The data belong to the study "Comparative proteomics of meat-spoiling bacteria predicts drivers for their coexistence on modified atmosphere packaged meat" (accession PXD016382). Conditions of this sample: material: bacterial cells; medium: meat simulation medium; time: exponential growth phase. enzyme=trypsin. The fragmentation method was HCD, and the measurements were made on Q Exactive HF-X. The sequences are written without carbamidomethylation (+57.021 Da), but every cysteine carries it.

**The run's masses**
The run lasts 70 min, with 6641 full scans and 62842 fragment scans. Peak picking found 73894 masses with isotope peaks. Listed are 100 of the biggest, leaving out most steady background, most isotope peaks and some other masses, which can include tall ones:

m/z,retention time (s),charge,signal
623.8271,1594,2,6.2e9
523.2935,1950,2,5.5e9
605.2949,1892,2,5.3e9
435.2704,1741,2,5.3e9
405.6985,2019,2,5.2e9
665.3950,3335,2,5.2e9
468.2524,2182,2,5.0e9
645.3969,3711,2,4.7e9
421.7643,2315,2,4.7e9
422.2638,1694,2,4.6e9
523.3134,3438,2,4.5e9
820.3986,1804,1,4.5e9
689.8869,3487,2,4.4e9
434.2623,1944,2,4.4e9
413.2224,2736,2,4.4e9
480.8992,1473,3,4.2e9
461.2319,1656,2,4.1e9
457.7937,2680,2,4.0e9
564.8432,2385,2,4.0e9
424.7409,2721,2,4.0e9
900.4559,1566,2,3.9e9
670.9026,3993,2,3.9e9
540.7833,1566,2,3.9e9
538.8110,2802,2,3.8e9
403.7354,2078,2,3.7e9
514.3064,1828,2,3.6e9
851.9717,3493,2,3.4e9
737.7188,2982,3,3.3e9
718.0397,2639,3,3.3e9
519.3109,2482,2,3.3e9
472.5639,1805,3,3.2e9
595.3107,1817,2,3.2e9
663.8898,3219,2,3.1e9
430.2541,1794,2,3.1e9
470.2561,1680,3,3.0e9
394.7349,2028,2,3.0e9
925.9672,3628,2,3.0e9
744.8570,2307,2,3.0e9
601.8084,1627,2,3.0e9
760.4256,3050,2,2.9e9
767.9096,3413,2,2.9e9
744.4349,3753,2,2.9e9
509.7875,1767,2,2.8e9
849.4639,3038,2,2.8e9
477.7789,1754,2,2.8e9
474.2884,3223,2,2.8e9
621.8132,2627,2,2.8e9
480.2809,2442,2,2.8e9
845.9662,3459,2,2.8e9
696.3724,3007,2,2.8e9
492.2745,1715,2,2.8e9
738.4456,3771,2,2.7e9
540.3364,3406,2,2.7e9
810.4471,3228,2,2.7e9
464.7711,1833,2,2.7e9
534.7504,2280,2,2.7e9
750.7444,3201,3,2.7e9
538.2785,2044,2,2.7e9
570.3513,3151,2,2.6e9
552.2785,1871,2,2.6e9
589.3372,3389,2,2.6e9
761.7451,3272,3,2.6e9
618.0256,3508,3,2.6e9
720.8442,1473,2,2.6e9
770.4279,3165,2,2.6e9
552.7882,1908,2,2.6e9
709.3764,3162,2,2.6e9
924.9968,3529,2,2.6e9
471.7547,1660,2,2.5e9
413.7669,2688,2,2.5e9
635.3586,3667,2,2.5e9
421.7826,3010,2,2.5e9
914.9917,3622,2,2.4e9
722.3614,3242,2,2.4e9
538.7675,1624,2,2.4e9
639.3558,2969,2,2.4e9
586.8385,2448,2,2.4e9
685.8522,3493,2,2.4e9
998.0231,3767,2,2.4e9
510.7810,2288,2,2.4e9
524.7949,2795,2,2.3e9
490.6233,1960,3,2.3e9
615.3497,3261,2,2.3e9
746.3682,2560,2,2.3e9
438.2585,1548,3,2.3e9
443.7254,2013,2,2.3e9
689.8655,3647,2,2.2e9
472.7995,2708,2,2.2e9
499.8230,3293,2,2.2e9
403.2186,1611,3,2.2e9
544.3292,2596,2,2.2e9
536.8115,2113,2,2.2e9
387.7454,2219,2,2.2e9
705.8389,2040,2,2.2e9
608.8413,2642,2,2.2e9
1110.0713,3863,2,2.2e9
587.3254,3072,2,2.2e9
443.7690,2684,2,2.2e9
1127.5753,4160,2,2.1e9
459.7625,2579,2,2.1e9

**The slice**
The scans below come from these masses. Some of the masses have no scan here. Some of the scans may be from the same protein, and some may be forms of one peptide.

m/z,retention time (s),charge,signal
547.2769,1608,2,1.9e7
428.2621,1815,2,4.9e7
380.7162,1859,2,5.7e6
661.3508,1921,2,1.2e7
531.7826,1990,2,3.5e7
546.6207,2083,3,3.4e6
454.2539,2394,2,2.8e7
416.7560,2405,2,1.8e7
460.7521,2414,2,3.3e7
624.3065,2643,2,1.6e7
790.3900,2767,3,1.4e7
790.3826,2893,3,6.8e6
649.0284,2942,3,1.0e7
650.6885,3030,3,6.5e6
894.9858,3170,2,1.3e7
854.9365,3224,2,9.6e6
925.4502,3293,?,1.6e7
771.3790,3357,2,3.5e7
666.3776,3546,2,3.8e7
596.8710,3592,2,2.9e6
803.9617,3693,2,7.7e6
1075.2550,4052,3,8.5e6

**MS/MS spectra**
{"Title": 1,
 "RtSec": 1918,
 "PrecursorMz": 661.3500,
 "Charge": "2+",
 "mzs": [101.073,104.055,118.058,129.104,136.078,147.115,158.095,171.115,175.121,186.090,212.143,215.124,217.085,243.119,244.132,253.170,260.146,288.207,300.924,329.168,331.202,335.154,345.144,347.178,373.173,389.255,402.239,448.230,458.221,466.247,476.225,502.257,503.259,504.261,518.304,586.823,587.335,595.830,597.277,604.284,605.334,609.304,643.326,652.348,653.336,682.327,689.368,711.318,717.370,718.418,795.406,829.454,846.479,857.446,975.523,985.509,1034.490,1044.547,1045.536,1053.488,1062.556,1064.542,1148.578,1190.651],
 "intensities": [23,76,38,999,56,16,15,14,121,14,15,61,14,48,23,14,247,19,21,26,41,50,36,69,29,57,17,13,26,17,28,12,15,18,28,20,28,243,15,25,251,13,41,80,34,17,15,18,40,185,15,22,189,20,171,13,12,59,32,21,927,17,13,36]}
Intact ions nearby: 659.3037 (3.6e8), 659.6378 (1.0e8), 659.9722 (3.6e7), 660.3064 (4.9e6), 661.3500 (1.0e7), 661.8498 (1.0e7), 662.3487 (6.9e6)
Interpretation: MKSEQISETIR
Certainty: 99%
Source protein: UPF0210 protein RAK27_07590 (RAK27_07590, A0AAW9K5K6)
Annotation: 175.121 = y1; 288.207 = y2; 389.255 = y3; 518.304 = y4; 605.334 = y5; 718.418 = y6; 846.479 = y7; 975.523 = y8; 1062.556 = y9; 1190.651 = y10; 595.830 = y10++; 260.146 = b2; 347.178 = b3; 476.225 = b4; 604.284 = b5; 717.370 = b6; 1034.490 = b9; 158.095 = y1-NH3; 829.454 = y7-NH3; 1044.547 = y9-H2O; 1045.536 = y9-NH3; 586.823 = y10-H2O++; 243.119 = b2-NH3; 329.168 = b3-H2O; 458.221 = b8-H2O++; 448.230 = a4; 652.348 = precursor-H2O++; 217.085 = int. SE; 345.144 = int. SEQ; 101.073 = immonium Q; 104.055 = immonium M
Looks chimeric with: LREEISEQYR (2+, m/z 661.85): 466.247 = y3; 682.327 = y5; 795.406 = y6; 857.446 = b7; 985.509 = b8; 1148.578 = b9

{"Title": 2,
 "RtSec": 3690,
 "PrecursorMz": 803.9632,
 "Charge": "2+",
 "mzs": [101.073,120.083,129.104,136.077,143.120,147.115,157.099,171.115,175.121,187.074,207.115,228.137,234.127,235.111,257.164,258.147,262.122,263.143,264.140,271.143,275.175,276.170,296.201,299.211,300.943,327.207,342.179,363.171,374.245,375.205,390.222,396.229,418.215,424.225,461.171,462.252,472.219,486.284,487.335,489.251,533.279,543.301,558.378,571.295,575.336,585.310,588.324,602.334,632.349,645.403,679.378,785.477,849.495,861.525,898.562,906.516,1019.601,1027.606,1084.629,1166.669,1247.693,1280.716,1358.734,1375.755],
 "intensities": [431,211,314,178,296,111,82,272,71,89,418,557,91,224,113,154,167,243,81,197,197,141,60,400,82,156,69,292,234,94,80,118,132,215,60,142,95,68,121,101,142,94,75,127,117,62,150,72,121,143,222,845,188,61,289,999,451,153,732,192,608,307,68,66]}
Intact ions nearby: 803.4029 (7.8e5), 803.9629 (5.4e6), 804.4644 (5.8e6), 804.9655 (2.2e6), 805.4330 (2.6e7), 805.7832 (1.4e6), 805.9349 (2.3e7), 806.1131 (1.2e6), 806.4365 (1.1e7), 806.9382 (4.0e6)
Interpretation: AVGVNFIGGFSALVQK
Certainty: 99%
Source protein: UPF0210 protein RAK27_07590 (RAK27_07590, A0AAW9K5K6)
Annotation: 147.115 = y1; 275.175 = y2; 374.245 = y3; 487.335 = y4; 645.403 = y6; 849.495 = y8; 906.516 = y9; 1019.601 = y10; 1166.669 = y11; 1280.716 = y12; 171.115 = b2; 228.137 = b3; 327.207 = b4; 588.324 = b6; 129.104 = y1-H2O; 257.164 = y2-H2O; 258.147 = y2-NH3; 632.349 = y12-NH3++; 424.225 = b5-NH3; 571.295 = b6-NH3; 143.120 = a2; 299.211 = a4; 262.122 = int. GGF; 271.143 = int. GVN; 363.171 = int. GFSA; 375.205 = int. NFI; 418.215 = int. GVNF; 101.073 = immonium Q; 120.083 = immonium F

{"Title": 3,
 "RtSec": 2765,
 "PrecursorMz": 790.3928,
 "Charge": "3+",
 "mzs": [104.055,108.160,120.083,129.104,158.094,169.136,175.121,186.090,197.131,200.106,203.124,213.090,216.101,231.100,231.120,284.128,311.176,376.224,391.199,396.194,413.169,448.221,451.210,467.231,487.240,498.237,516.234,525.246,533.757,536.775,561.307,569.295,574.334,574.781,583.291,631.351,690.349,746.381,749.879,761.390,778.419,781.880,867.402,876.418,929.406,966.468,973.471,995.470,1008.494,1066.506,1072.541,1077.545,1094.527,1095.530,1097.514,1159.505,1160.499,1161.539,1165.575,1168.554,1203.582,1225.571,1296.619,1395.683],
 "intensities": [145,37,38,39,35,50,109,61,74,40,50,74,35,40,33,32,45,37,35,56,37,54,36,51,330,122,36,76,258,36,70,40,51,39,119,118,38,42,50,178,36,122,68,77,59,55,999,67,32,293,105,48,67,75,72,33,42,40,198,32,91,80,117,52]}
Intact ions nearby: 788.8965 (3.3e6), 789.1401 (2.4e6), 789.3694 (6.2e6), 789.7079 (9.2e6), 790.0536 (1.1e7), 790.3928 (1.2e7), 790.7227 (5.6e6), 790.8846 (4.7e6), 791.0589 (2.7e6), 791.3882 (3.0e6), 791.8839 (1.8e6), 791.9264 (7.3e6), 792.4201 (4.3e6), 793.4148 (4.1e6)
Interpretation: NAESLTHNGAAVMVPDAELTGDR with an M+1 precursor
Certainty: 99%
Source protein: UDP-N-acetylglucosamine--N-acetylmuramyl-(pentapeptide) pyrophosphoryl-undecaprenol N-acetylglucosamine transferase (murG, A0AAW9K8L1)
Annotation: 175.121 = y1; 448.221 = y4; 561.307 = y5; 690.349 = y6; 761.390 = y7; 876.418 = y8; 973.471 = y9; 487.240 = y9++; 1072.541 = y10; 536.775 = y10++; 1203.582 = y11; 186.090 = b2; 867.402 = b8; 995.470 = b10; 498.237 = b10++; 1066.506 = b11; 533.757 = b11++; 1165.575 = b12; 583.291 = b12++; 1296.619 = b13; 1395.683 = b14; 1097.514 = b22++; 216.101 = y4-NH3++; 525.246 = b11-NH3++; 574.781 = b12-NH3++; 158.094 = a2; 169.136 = int. VP-CO; 197.131 = int. VP; 200.106 = int. GAA; 203.124 = int. VM-CO; 213.090 = int. PD; 231.120 = int. VM; 284.128 = int. PDA; 413.169 = int. PDAE; 104.055 = immonium M

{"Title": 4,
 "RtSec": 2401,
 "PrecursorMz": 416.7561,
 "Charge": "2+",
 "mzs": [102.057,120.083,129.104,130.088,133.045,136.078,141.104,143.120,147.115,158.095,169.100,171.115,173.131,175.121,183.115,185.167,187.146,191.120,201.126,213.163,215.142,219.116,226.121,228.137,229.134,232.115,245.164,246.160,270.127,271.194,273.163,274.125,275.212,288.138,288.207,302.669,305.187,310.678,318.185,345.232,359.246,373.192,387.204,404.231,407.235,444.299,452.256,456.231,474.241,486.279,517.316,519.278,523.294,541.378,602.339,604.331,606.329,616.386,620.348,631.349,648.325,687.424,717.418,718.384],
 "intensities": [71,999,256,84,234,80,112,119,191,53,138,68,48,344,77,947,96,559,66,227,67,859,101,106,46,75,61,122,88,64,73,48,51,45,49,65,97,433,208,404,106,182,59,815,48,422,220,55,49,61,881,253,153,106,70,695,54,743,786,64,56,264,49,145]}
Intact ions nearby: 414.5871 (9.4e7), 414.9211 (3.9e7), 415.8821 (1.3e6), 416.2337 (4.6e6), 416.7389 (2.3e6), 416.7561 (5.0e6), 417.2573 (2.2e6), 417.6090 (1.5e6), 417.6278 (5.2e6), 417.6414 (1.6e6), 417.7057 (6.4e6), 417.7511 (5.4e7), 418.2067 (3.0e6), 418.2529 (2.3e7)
Interpretation: VIPAFGTK
Certainty: 99%
Source protein: UPF0210 protein RAK27_07590 (RAK27_07590, A0AAW9K5K6)
Annotation: 147.115 = y1; 305.187 = y3; 452.256 = y4; 523.294 = y5; 620.348 = y6; 310.678 = y6++; 213.163 = b2; 129.104 = y1-H2O; 130.088 = y1-NH3; 602.339 = y6-H2O; 185.167 = a2; 373.192 = int. PAFG; 474.241 = int. PAFGT; 120.083 = immonium F
Looks chimeric with: FAVIGTAR (2+, m/z 417.75): 175.121 = y1; 219.116 = b2; 246.160 = y2; 318.185 = b3; 404.231 = y4; 517.316 = y5; 616.386 = y6; 687.424 = y7

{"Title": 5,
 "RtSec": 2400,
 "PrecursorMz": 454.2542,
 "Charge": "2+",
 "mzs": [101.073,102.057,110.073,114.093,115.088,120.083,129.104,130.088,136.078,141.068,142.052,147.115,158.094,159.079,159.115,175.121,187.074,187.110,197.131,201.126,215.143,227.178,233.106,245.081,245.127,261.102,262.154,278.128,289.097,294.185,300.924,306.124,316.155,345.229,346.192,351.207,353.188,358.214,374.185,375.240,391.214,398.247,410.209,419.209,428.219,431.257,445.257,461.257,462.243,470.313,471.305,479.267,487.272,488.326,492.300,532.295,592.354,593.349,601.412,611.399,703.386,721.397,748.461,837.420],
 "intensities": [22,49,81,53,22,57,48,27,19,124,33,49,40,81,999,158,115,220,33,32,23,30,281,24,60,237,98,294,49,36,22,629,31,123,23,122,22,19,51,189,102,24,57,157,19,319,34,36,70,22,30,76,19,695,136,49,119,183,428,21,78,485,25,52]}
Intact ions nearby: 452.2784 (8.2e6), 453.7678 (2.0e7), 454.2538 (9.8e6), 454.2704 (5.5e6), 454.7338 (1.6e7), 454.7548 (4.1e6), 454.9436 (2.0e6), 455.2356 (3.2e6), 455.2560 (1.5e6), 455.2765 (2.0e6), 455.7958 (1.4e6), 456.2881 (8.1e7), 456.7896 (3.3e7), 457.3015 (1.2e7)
Interpretation: SVEIQGFK
Certainty: 99%
Source protein: UDP-N-acetylglucosamine--N-acetylmuramyl-(pentapeptide) pyrophosphoryl-undecaprenol N-acetylglucosamine transferase (murG, A0AAW9K8L1)
Annotation: 147.115 = y1; 294.185 = y2; 351.207 = y3; 479.267 = y4; 592.354 = y5; 721.397 = y6; 187.110 = b2; 316.155 = b3; 129.104 = y1-H2O; 130.088 = y1-NH3; 461.257 = y4-H2O; 462.243 = y4-NH3; 703.386 = y6-H2O; 159.115 = a2; 428.219 = int. EIQG; 101.073 = immonium Q; 102.057 = immonium E; 120.083 = immonium F
Looks chimeric with: ADETFGLR (2+, m/z 454.73): 175.121 = y1; 187.074 = b2; 345.229 = y3; 492.300 = y4; 593.349 = y5; 837.420 = y7

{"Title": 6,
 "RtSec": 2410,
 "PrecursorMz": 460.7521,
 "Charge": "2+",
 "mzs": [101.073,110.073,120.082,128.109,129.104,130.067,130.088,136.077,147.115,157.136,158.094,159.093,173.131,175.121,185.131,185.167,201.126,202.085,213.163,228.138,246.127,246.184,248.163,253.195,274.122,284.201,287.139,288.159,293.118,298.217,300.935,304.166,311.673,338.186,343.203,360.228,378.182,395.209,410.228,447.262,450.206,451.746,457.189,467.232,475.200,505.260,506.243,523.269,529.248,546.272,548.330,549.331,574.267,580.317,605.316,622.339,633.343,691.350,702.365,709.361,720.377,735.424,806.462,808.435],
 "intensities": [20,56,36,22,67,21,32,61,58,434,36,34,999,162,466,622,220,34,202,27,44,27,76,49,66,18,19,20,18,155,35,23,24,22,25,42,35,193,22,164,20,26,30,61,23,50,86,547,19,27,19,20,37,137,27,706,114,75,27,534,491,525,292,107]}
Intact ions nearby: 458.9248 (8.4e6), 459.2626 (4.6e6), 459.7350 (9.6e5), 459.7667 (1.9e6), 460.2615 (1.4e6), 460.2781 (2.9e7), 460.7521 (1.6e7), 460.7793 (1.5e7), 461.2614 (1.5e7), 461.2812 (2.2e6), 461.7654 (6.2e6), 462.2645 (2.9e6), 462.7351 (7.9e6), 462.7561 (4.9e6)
Interpretation: SLSWSNVK
Certainty: 99%
Source protein: UDP-N-acetylglucosamine--N-acetylmuramyl-(pentapeptide) pyrophosphoryl-undecaprenol N-acetylglucosamine transferase (murG, A0AAW9K8L1)
Annotation: 147.115 = y1; 246.184 = y2; 360.228 = y3; 447.262 = y4; 633.343 = y5; 720.377 = y6; 201.126 = b2; 288.159 = b3; 129.104 = y1-H2O; 130.088 = y1-NH3; 343.203 = y3-NH3; 702.365 = y6-H2O; 173.131 = a2; 451.746 = precursor-H2O++; 475.200 = int. SWSN; 159.093 = immonium W
Looks chimeric with: LAIVQGYR (2+, m/z 460.28): 175.121 = y1; 185.131 = b2; 298.217 = b3; 338.186 = y2; 395.209 = y3; 523.269 = y4; 622.339 = y5; 735.424 = y6; 806.462 = y7

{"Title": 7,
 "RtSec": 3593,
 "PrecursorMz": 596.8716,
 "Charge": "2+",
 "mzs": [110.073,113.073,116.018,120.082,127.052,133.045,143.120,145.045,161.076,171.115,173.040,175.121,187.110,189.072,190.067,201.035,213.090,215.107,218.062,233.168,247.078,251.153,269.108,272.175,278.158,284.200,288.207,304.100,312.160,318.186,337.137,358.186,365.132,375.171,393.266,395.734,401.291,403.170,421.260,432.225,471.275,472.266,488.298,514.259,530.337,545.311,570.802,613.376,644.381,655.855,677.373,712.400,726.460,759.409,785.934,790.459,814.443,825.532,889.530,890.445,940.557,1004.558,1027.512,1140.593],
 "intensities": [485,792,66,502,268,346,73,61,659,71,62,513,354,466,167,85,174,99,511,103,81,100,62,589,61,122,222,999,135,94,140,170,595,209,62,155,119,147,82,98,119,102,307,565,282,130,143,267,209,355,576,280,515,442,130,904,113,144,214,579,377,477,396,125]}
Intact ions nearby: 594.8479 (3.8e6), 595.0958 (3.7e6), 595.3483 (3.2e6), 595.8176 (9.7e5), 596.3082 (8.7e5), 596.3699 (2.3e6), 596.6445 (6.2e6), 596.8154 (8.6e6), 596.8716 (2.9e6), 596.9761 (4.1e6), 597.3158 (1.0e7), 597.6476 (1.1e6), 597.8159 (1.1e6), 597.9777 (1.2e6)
Interpretation: unknown

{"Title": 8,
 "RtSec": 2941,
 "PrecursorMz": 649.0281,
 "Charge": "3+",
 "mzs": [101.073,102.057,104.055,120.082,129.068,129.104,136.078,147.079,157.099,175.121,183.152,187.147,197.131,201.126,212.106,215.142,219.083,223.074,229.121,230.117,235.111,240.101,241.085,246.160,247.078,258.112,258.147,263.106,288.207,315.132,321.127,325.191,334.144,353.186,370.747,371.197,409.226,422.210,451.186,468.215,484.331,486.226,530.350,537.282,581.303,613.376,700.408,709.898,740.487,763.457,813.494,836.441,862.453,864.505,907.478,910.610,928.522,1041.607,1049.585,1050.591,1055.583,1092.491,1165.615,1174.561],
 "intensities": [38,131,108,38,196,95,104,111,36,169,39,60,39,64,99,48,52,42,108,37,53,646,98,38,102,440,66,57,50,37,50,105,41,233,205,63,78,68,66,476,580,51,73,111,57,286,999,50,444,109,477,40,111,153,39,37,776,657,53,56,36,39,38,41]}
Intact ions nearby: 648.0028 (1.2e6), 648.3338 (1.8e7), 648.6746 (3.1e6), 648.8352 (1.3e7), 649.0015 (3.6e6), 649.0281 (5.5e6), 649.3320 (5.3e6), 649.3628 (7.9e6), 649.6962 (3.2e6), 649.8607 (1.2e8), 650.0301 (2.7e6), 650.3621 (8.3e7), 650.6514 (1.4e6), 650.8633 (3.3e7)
Interpretation: VGEQIESEYGIPIINKR
Certainty: 90%
Source protein: UPF0210 protein RAK27_07590 (RAK27_07590, A0AAW9K5K6)
Annotation: 175.121 = y1; 530.350 = y4; 740.487 = y6; 370.747 = y6++; 709.898 = y12++; 157.099 = b2; 1092.491 = b10; 129.104 = a2; 258.147 = a3; 101.073 = immonium Q; 102.057 = immonium E; 136.078 = immonium Y
Looks chimeric with: MDGQTLLQYAR (2+, m/z 648.33): 246.160 = y2; 247.078 = b2; 409.226 = y3; 537.282 = y4; 763.457 = y6; 864.505 = y7; 1049.585 = y9

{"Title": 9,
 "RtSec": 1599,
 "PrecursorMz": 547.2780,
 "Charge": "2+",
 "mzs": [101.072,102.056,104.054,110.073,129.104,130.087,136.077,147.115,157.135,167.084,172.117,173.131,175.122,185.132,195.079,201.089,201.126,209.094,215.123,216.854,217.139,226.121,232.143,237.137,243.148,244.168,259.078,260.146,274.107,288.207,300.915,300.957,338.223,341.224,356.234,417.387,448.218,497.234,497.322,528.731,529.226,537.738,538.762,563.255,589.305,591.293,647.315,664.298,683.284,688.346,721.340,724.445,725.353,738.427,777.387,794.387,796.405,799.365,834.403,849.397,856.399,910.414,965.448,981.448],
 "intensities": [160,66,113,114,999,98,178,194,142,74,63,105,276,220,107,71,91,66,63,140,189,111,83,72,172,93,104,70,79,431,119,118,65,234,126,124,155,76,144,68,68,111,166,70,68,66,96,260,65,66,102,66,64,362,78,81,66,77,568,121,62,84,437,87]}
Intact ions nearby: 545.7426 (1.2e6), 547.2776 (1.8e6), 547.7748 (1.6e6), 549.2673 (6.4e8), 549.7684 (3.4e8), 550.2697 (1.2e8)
Interpretation: KMGITDASDR
Certainty: 99%
Source protein: UDP-N-acetylglucosamine--N-acetylmuramyl-(pentapeptide) pyrophosphoryl-undecaprenol N-acetylglucosamine transferase (murG, A0AAW9K8L1)
Annotation: 175.122 = y1; 448.218 = y4; 563.255 = y5; 664.298 = y6; 777.387 = y7; 834.403 = y8; 965.448 = y9; 260.146 = b2; 538.762 = precursor-NH3++; 274.107 = int. DAS; 104.054 = immonium M

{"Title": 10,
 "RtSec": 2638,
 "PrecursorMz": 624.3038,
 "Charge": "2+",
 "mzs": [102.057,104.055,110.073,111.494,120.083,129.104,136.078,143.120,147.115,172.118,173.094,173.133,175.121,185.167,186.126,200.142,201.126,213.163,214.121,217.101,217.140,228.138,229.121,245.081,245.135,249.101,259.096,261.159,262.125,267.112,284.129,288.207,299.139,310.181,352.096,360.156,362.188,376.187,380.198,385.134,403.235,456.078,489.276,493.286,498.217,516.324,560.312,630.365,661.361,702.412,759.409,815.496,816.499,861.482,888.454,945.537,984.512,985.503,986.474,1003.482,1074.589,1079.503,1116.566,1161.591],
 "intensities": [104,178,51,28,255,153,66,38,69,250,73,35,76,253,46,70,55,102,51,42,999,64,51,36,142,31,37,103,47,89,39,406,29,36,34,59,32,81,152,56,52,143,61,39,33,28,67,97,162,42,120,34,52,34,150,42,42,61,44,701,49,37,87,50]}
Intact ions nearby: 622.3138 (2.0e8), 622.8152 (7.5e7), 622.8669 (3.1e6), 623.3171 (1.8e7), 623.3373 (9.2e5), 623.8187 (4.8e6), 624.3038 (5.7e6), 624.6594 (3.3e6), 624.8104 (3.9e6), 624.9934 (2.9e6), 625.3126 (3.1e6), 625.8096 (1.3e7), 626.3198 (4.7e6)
Interpretation: MIDEENLDIR
Certainty: 90%
Source protein: UPF0210 protein RAK27_07590 (RAK27_07590, A0AAW9K5K6)
Annotation: 175.121 = y1; 288.207 = y2; 403.235 = y3; 516.324 = y4; 630.365 = y5; 759.409 = y6; 888.454 = y7; 1003.482 = y8; 1116.566 = y9; 245.135 = b2; 217.140 = a2; 200.142 = int. NL-CO; 201.126 = int. ID-CO; 228.138 = int. NL; 229.121 = int. ID; 245.081 = int. DE; 259.096 = int. EE; 102.057 = immonium E; 104.055 = immonium M

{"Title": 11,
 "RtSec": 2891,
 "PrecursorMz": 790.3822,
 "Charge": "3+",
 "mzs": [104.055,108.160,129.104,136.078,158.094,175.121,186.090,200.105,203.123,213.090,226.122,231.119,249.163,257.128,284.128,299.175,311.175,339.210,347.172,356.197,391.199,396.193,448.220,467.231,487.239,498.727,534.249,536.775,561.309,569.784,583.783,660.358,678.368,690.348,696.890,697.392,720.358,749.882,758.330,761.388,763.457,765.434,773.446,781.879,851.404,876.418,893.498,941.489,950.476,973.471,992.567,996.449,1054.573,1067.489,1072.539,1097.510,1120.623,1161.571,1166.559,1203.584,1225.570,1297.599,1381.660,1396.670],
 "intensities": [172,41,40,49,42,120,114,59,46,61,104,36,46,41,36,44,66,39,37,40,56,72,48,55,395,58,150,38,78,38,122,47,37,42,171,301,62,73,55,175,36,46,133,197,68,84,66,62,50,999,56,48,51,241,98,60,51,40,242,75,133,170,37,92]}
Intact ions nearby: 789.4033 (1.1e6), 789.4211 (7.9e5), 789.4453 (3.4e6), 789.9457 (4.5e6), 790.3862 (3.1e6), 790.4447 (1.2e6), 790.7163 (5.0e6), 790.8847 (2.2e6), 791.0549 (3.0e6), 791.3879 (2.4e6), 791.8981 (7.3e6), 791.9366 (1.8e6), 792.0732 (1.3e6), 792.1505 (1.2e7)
Interpretation: NAESLTHN[Deamidated]GAAVMVPDAELTGDR
Certainty: 85%
Source protein: UDP-N-acetylglucosamine--N-acetylmuramyl-(pentapeptide) pyrophosphoryl-undecaprenol N-acetylglucosamine transferase (murG, A0AAW9K8L1)
Annotation: 175.121 = y1; 347.172 = y3; 448.220 = y4; 561.309 = y5; 690.348 = y6; 761.388 = y7; 876.418 = y8; 973.471 = y9; 487.239 = y9++; 1072.539 = y10; 536.775 = y10++; 1203.584 = y11; 186.090 = b2; 996.449 = b10; 498.727 = b10++; 1067.489 = b11; 534.249 = b11++; 1166.559 = b12; 583.783 = b12++; 1297.599 = b13; 1396.670 = b14; 158.094 = a2; 200.105 = int. GAA; 203.123 = int. VM-CO; 213.090 = int. PD; 231.119 = int. VM; 284.128 = int. PDA; 299.175 = int. GAAV; 467.231 = int. LTHN[Deamidated]; 104.055 = immonium M

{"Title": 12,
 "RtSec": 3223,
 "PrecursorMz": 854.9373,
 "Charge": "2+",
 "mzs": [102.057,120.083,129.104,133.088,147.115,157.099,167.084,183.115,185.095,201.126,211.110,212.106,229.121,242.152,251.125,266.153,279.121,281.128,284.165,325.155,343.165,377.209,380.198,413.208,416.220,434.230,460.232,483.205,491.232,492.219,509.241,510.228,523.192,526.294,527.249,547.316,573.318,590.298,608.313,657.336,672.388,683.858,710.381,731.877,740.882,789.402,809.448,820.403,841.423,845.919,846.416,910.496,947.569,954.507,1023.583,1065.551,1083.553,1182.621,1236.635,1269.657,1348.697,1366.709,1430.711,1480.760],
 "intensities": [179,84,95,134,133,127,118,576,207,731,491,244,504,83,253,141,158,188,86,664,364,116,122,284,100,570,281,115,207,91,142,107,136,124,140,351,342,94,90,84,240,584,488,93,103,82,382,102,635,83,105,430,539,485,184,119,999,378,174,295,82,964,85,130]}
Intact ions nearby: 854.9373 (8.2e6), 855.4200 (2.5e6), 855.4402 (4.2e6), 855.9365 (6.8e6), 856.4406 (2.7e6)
Interpretation: EVNPSVEIMYIGTEK
Certainty: 99%
Source protein: UDP-N-acetylglucosamine--N-acetylmuramyl-(pentapeptide) pyrophosphoryl-undecaprenol N-acetylglucosamine transferase (murG, A0AAW9K8L1)
Annotation: 147.115 = y1; 377.209 = y3; 434.230 = y4; 547.316 = y5; 710.381 = y6; 841.423 = y7; 954.507 = y8; 1083.553 = y9; 1182.621 = y10; 1269.657 = y11; 1366.709 = y12; 683.858 = y12++; 1480.760 = y13; 740.882 = y13++; 229.121 = b2; 343.165 = b3; 527.249 = b5; 129.104 = y1-H2O; 416.220 = y4-H2O; 1065.551 = y9-H2O; 1348.697 = y12-H2O; 731.877 = y13-H2O++; 211.110 = b2-H2O; 325.155 = b3-H2O; 509.241 = b5-H2O; 510.228 = b5-NH3; 608.313 = b6-H2O; 102.057 = a1; 201.126 = a2; 846.416 = precursor-NH3++; 157.099 = int. PS-CO; 167.084 = int. PS-H2O; 185.095 = int. PS; 212.106 = int. NP; 266.153 = int. PSV-H2O; 284.165 = int. PSV; 413.208 = int. PSVE; 526.294 = int. PSVEI; 657.336 = int. PSVEIM
Looks chimeric with: MFEDYLTHVIGNNR (2+, m/z 854.92): 279.121 = b2; 460.232 = y4; 523.192 = b4; 573.318 = y5; 672.388 = y6; 809.448 = y7; 910.496 = y8; 1023.583 = y9; 1430.711 = y12

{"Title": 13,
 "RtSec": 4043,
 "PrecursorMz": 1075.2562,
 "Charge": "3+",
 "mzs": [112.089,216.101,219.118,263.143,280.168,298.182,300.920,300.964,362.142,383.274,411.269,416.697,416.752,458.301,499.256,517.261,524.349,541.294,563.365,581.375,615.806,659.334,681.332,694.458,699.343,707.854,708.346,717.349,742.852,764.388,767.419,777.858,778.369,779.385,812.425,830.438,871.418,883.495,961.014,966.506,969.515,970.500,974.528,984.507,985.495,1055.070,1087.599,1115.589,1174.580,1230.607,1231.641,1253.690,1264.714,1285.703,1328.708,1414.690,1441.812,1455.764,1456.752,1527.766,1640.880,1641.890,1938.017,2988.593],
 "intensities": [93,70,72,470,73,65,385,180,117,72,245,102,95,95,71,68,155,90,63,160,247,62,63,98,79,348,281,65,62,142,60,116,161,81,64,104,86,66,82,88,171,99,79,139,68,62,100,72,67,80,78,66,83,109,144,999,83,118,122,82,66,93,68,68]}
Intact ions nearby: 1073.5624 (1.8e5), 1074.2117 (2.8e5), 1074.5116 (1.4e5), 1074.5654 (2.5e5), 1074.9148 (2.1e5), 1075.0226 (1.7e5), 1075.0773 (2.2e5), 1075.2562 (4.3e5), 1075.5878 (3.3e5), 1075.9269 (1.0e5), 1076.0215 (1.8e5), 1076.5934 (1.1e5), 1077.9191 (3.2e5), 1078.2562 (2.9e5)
Interpretation: SGATSLAELTALGLPSILIPSPYVTNDHQTR with an M+1 precursor
Certainty: 90%
Source protein: UDP-N-acetylglucosamine--N-acetylmuramyl-(pentapeptide) pyrophosphoryl-undecaprenol N-acetylglucosamine transferase (murG, A0AAW9K8L1)
Annotation: 541.294 = y4; 871.418 = y7; 1230.607 = y10; 615.806 = y10++; 1414.690 = y12; 707.854 = y12++; 1527.766 = y13; 764.388 = y13++; 1640.880 = y14; 1938.017 = y17; 969.515 = y17++; 1253.690 = y23++; 216.101 = b3; 517.261 = b6; 717.349 = b8; 830.438 = b9; 1115.589 = b12; 1285.703 = b14; 961.014 = y17-NH3++; 499.256 = b6-H2O; 699.343 = b8-H2O; 812.425 = b9-H2O; 984.507 = b11-H2O; 280.168 = int. LPS-H2O; 298.182 = int. LPS; 524.349 = int. PSILI; 112.089 = immonium R-NH3; 1641.890 = y14 13C

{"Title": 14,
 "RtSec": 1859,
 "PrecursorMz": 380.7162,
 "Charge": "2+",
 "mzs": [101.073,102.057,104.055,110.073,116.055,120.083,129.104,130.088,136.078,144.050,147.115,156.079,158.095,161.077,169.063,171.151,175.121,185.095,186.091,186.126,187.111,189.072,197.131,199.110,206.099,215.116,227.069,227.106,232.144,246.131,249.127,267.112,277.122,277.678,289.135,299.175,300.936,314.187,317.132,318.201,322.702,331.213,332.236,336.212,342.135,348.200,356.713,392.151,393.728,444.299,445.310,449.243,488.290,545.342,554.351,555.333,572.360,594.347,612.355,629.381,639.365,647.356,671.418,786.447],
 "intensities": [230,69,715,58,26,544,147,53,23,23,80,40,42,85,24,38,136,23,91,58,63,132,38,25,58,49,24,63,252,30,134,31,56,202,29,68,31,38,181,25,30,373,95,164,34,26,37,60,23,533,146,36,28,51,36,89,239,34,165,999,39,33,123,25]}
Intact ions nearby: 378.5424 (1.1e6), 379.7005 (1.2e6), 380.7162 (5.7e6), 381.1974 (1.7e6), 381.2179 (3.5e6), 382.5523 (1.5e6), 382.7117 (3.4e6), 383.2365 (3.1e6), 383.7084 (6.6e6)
Interpretation: MGQLVGR
Certainty: 99%
Source protein: UPF0210 protein RAK27_07590 (RAK27_07590, A0AAW9K5K6)
Annotation: 175.121 = y1; 232.144 = y2; 331.213 = y3; 444.299 = y4; 572.360 = y5; 629.381 = y6; 189.072 = b2; 317.132 = b3; 158.095 = y1-NH3; 215.116 = y2-NH3; 314.187 = y3-NH3; 555.333 = y5-NH3; 612.355 = y6-NH3; 161.077 = a2; 289.135 = a3; 186.091 = int. GQ; 299.175 = int. GQL; 101.073 = immonium Q; 104.055 = immonium M

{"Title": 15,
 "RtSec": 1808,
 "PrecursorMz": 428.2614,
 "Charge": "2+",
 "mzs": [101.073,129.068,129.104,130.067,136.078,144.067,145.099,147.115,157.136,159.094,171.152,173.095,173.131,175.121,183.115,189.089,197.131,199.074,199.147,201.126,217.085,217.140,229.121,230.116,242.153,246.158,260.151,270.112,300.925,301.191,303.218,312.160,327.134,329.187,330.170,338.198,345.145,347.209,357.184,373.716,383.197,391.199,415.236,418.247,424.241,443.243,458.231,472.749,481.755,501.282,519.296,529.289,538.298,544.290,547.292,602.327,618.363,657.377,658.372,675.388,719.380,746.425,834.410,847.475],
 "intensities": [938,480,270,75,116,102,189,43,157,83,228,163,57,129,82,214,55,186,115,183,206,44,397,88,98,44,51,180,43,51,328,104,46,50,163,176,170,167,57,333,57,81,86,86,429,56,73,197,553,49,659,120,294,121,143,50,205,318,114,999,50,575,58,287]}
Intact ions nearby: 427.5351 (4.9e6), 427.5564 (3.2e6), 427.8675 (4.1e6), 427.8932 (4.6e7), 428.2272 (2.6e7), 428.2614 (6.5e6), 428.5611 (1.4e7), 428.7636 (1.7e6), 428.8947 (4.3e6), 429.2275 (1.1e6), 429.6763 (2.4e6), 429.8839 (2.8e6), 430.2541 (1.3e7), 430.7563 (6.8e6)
Interpretation: VVLTGNPR
Certainty: 90%
Source protein: UDP-N-acetylglucosamine--N-acetylmuramyl-(pentapeptide) pyrophosphoryl-undecaprenol N-acetylglucosamine transferase (murG, A0AAW9K8L1)
Annotation: 175.121 = y1; 443.243 = y4; 544.290 = y5; 657.377 = y6; 199.147 = b2; 171.152 = a2

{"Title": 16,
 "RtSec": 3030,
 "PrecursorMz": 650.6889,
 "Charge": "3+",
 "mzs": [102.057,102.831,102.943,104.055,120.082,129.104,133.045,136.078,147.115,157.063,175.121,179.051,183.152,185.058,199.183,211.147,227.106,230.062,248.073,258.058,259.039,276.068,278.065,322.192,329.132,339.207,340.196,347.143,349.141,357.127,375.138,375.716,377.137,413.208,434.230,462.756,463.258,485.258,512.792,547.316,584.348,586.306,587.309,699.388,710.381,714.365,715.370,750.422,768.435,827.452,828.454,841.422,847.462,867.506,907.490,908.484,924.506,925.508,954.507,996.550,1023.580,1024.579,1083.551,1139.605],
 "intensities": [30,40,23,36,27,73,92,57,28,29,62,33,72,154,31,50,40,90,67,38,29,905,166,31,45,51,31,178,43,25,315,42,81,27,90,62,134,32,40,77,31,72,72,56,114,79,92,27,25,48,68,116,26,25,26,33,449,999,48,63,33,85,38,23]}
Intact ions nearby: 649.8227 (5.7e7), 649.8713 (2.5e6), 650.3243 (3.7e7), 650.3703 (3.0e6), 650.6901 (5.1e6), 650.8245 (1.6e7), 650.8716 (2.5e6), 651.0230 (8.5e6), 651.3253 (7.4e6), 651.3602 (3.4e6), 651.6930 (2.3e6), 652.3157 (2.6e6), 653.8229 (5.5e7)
Compared with scan 12, this peptide measures about 241.18 Da heavier. Recurring here: that scan's y1, y4, y5, y6, y7, y8 and y9. Shifted by that mass: scan 12's b3 to 584.348 (b5 here), b5 to 768.435 (b7 here).
Interpretation: LKEVNPSVEIMYIGTEK
Certainty: 90%
Source protein: UDP-N-acetylglucosamine--N-acetylmuramyl-(pentapeptide) pyrophosphoryl-undecaprenol N-acetylglucosamine transferase (murG, A0AAW9K8L1)
Annotation: 147.115 = y1; 434.230 = y4; 547.316 = y5; 710.381 = y6; 841.422 = y7; 954.507 = y8; 1083.551 = y9; 584.348 = b5; 768.435 = b7; 867.506 = b8; 996.550 = b9; 129.104 = y1-H2O; 750.422 = b7-H2O; 375.716 = b7-H2O++; 102.057 = immonium E; 104.055 = immonium M; 136.078 = immonium Y
Looks chimeric with: CDVPLQTYFR (2+, m/z 649.82): 175.121 = y1; 276.068 = b2; 322.192 = y2; 375.138 = b3; 485.258 = y3; 586.306 = y4; 714.365 = y5; 827.452 = y6; 924.506 = y7; 1023.580 = y8

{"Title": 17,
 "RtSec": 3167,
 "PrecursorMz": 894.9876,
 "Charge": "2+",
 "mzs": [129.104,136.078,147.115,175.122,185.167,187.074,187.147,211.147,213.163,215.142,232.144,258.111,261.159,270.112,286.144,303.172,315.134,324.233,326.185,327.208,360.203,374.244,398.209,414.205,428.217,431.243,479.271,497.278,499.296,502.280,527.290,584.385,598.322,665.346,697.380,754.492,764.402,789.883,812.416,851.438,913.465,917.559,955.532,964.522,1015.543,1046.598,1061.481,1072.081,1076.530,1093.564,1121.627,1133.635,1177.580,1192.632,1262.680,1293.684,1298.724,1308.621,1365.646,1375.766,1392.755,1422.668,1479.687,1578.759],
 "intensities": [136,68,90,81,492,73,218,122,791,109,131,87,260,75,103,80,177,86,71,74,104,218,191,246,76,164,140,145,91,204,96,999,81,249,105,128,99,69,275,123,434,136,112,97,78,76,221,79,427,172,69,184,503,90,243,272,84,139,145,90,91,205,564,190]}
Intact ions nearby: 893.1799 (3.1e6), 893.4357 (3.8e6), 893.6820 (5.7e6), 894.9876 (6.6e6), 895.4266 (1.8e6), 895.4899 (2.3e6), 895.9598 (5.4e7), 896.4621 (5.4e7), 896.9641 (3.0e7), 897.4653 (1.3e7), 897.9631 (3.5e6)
Interpretation: VGEQIESEYGIPIINK
Certainty: 99%
Source protein: UPF0210 protein RAK27_07590 (RAK27_07590, A0AAW9K5K6)
Annotation: 147.115 = y1; 261.159 = y2; 374.244 = y3; 584.385 = y5; 754.492 = y7; 917.559 = y8; 1046.598 = y9; 1133.635 = y10; 1262.680 = y11; 1375.766 = y12; 286.144 = b3; 414.205 = b4; 527.290 = b5; 129.104 = a2; 499.296 = a5; 315.134 = int. GEQ; 324.233 = int. IPI; 428.217 = int. GEQI; 136.078 = immonium Y
Looks chimeric with: VLVGGGMTYTFYAAQGR (2+, m/z 895.96): 175.122 = y1; 213.163 = b2; 232.144 = y2; 360.203 = y3; 431.243 = y4; 502.280 = y5; 665.346 = y6; 812.416 = y7; 913.465 = y8; 1076.530 = y9; 1177.580 = y10; 1308.621 = y11; 1365.646 = y12; 1422.668 = y13; 1479.687 = y14; 1578.759 = y15

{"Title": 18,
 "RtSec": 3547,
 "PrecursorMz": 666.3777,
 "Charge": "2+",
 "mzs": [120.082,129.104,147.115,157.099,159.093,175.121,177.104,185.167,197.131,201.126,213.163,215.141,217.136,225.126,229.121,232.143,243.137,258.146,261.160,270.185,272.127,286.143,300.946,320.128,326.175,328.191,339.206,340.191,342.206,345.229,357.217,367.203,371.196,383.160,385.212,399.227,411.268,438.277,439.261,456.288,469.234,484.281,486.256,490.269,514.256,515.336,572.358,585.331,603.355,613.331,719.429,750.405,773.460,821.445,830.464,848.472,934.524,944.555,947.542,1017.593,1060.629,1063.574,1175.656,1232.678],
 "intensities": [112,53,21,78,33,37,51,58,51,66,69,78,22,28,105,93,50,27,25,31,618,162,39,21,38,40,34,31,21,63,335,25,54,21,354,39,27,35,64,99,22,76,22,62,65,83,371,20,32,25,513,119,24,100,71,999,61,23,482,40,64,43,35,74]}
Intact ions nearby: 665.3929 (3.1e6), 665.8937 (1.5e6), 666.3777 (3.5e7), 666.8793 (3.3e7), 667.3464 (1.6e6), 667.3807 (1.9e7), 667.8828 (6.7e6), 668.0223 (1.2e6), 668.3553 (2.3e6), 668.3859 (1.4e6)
Interpretation: VGDLVEFGGLLGR
Certainty: 99%
Source protein: UPF0210 protein RAK27_07590 (RAK27_07590, A0AAW9K5K6)
Annotation: 175.121 = y1; 232.143 = y2; 345.229 = y3; 515.336 = y5; 572.358 = y6; 719.429 = y7; 848.472 = y8; 947.542 = y9; 1060.629 = y10; 1175.656 = y11; 1232.678 = y12; 157.099 = b2; 272.127 = b3; 385.212 = b4; 484.281 = b5; 613.331 = b6; 830.464 = y8-H2O; 367.203 = b4-H2O; 129.104 = a2; 357.217 = a4; 456.288 = a5; 585.331 = a6; 185.167 = int. LV-CO; 201.126 = int. DL-CO; 213.163 = int. LV; 229.121 = int. DL; 286.143 = int. GDL; 328.191 = int. DLV; 342.206 = int. LVE; 120.082 = immonium F
Looks chimeric with: GVIEIAPLAYMR (2+, m/z 666.88): 270.185 = b3; 399.227 = b4; 750.405 = y6; 821.445 = y7; 934.524 = y8; 1063.574 = y9

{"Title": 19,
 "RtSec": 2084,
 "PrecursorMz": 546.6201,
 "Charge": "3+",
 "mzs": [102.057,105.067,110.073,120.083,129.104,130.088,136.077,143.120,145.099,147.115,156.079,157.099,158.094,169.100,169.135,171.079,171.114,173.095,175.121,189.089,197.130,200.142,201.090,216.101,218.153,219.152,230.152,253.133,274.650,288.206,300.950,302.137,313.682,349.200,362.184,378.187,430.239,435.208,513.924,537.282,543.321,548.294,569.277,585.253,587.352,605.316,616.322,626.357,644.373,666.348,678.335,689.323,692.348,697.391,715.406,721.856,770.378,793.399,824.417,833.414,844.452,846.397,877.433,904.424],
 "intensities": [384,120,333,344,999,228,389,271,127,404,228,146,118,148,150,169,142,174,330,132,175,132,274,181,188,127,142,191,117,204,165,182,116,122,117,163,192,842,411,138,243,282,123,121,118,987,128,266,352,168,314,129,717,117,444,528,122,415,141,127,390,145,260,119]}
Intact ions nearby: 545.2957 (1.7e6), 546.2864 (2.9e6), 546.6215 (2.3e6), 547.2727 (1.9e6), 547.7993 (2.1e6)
Interpretation: KTAELTAETSGLGCAK with an M+1 precursor
Certainty: 99%
Source protein: UPF0210 protein RAK27_07590 (RAK27_07590, A0AAW9K5K6)
Annotation: 147.115 = y1; 218.153 = y2; 378.187 = y3; 435.208 = y4; 548.294 = y5; 274.650 = y5++; 605.316 = y6; 692.348 = y7; 793.399 = y8; 230.152 = b2; 430.239 = b4; 543.321 = b5; 644.373 = b6; 715.406 = b7; 844.452 = b8; 129.104 = y1-H2O; 130.088 = y1-NH3; 200.142 = y2-H2O; 904.424 = y9-H2O; 626.357 = b6-H2O; 313.682 = b6-H2O++; 697.391 = b7-H2O; 349.200 = b7-H2O++; 143.120 = int. GL-CO; 145.099 = int. TA-CO; 171.079 = int. TS-H2O; 171.114 = int. GL; 173.095 = int. TA; 189.089 = int. TS; 201.090 = int. AE; 302.137 = int. TAE; 102.057 = immonium E

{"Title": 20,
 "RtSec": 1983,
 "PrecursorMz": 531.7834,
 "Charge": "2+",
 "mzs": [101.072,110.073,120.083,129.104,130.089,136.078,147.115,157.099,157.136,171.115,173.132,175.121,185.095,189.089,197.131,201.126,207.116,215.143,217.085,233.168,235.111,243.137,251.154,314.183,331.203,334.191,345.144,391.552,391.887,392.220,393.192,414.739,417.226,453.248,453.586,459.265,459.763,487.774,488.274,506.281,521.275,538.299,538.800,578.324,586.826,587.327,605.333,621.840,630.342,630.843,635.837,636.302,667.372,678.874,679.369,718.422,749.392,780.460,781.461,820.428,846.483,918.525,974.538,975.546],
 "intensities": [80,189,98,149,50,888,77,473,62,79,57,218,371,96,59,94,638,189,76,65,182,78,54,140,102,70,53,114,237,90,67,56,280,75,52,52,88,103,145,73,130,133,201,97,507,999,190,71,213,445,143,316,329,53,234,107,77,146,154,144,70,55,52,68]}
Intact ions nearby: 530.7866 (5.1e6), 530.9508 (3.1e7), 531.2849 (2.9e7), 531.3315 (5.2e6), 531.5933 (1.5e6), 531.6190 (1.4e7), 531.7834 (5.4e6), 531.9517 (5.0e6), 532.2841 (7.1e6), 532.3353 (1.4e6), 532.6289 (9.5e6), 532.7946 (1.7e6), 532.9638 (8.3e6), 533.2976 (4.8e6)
Against scan 1, the neutral mass is about 259.13 Da lighter. The peaks in common include that scan's y1, y5, y6 and y7. Moved by the same mass: scan 1's b5 to 345.144 (b3 here).
Interpretation: SEQISETIR
Certainty: 90%
Source protein: UPF0210 protein RAK27_07590 (RAK27_07590, A0AAW9K5K6)
Annotation: 175.121 = y1; 605.333 = y5; 718.422 = y6; 846.483 = y7; 217.085 = b2; 345.144 = b3; 587.327 = y5-H2O; 414.739 = y7-H2O++; 189.089 = a2; 101.072 = immonium Q
Looks chimeric with: YAPSPTGHLHIGNAR (3+, m/z 530.95): 235.111 = b2; 417.226 = y4; 667.372 = y6; 780.460 = y7; 974.538 = y9

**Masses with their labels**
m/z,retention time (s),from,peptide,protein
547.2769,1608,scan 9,KMGITDASDR,murG
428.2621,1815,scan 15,VVLTGNPR,murG
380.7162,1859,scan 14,MGQLVGR,UPF0210 protein RAK27_07590 (A0AAW9K5K6)
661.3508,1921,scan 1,MKSEQISETIR,UPF0210 protein RAK27_07590 (A0AAW9K5K6)
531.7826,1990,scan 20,SEQISETIR,UPF0210 protein RAK27_07590 (A0AAW9K5K6)
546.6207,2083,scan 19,KTAELTAETSGLGCAK with an M+1 precursor,UPF0210 protein RAK27_07590 (A0AAW9K5K6)
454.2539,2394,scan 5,SVEIQGFK,murG
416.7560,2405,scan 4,VIPAFGTK,UPF0210 protein RAK27_07590 (A0AAW9K5K6)
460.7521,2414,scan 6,SLSWSNVK,murG
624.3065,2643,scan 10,MIDEENLDIR,UPF0210 protein RAK27_07590 (A0AAW9K5K6)
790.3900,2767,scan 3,NAESLTHNGAAVMVPDAELTGDR with an M+1 precursor,murG
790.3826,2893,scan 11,NAESLTHN[Deamidated]GAAVMVPDAELTGDR,murG
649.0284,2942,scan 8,VGEQIESEYGIPIINKR,UPF0210 protein RAK27_07590 (A0AAW9K5K6)
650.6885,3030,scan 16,LKEVNPSVEIMYIGTEK,murG
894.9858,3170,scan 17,VGEQIESEYGIPIINK,UPF0210 protein RAK27_07590 (A0AAW9K5K6)
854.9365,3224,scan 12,EVNPSVEIMYIGTEK,murG
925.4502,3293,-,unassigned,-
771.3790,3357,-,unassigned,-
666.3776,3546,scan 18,VGDLVEFGGLLGR,UPF0210 protein RAK27_07590 (A0AAW9K5K6)
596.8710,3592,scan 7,unassigned,-
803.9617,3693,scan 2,AVGVNFIGGFSALVQK,UPF0210 protein RAK27_07590 (A0AAW9K5K6)
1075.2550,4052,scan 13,SGATSLAELTALGLPSILIPSPYVTNDHQTR with an M+1 precursor,murG

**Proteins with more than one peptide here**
- Scans 1, 2, 4, 8, 10, 14, 17, 18, 19 and 20: 10 peptides of UPF0210 protein RAK27_07590 (RAK27_07590, A0AAW9K5K6). These scans cover residues 1-21, 58-74, 105-120, 170-185, 252-258 and 401-421 of its 451 residues.
- Scans 3, 5, 6, 9, 11, 12, 13, 15 and 16: 8 peptides of UDP-N-acetylglucosamine--N-acetylmuramyl-(pentapeptide) pyrophosphoryl-undecaprenol N-acetylglucosamine transferase (murG, A0AAW9K8L1). These scans cover residues 24-40, 56-63, 65-72, 159-166, 270-323 and 347-356 of its 365 residues.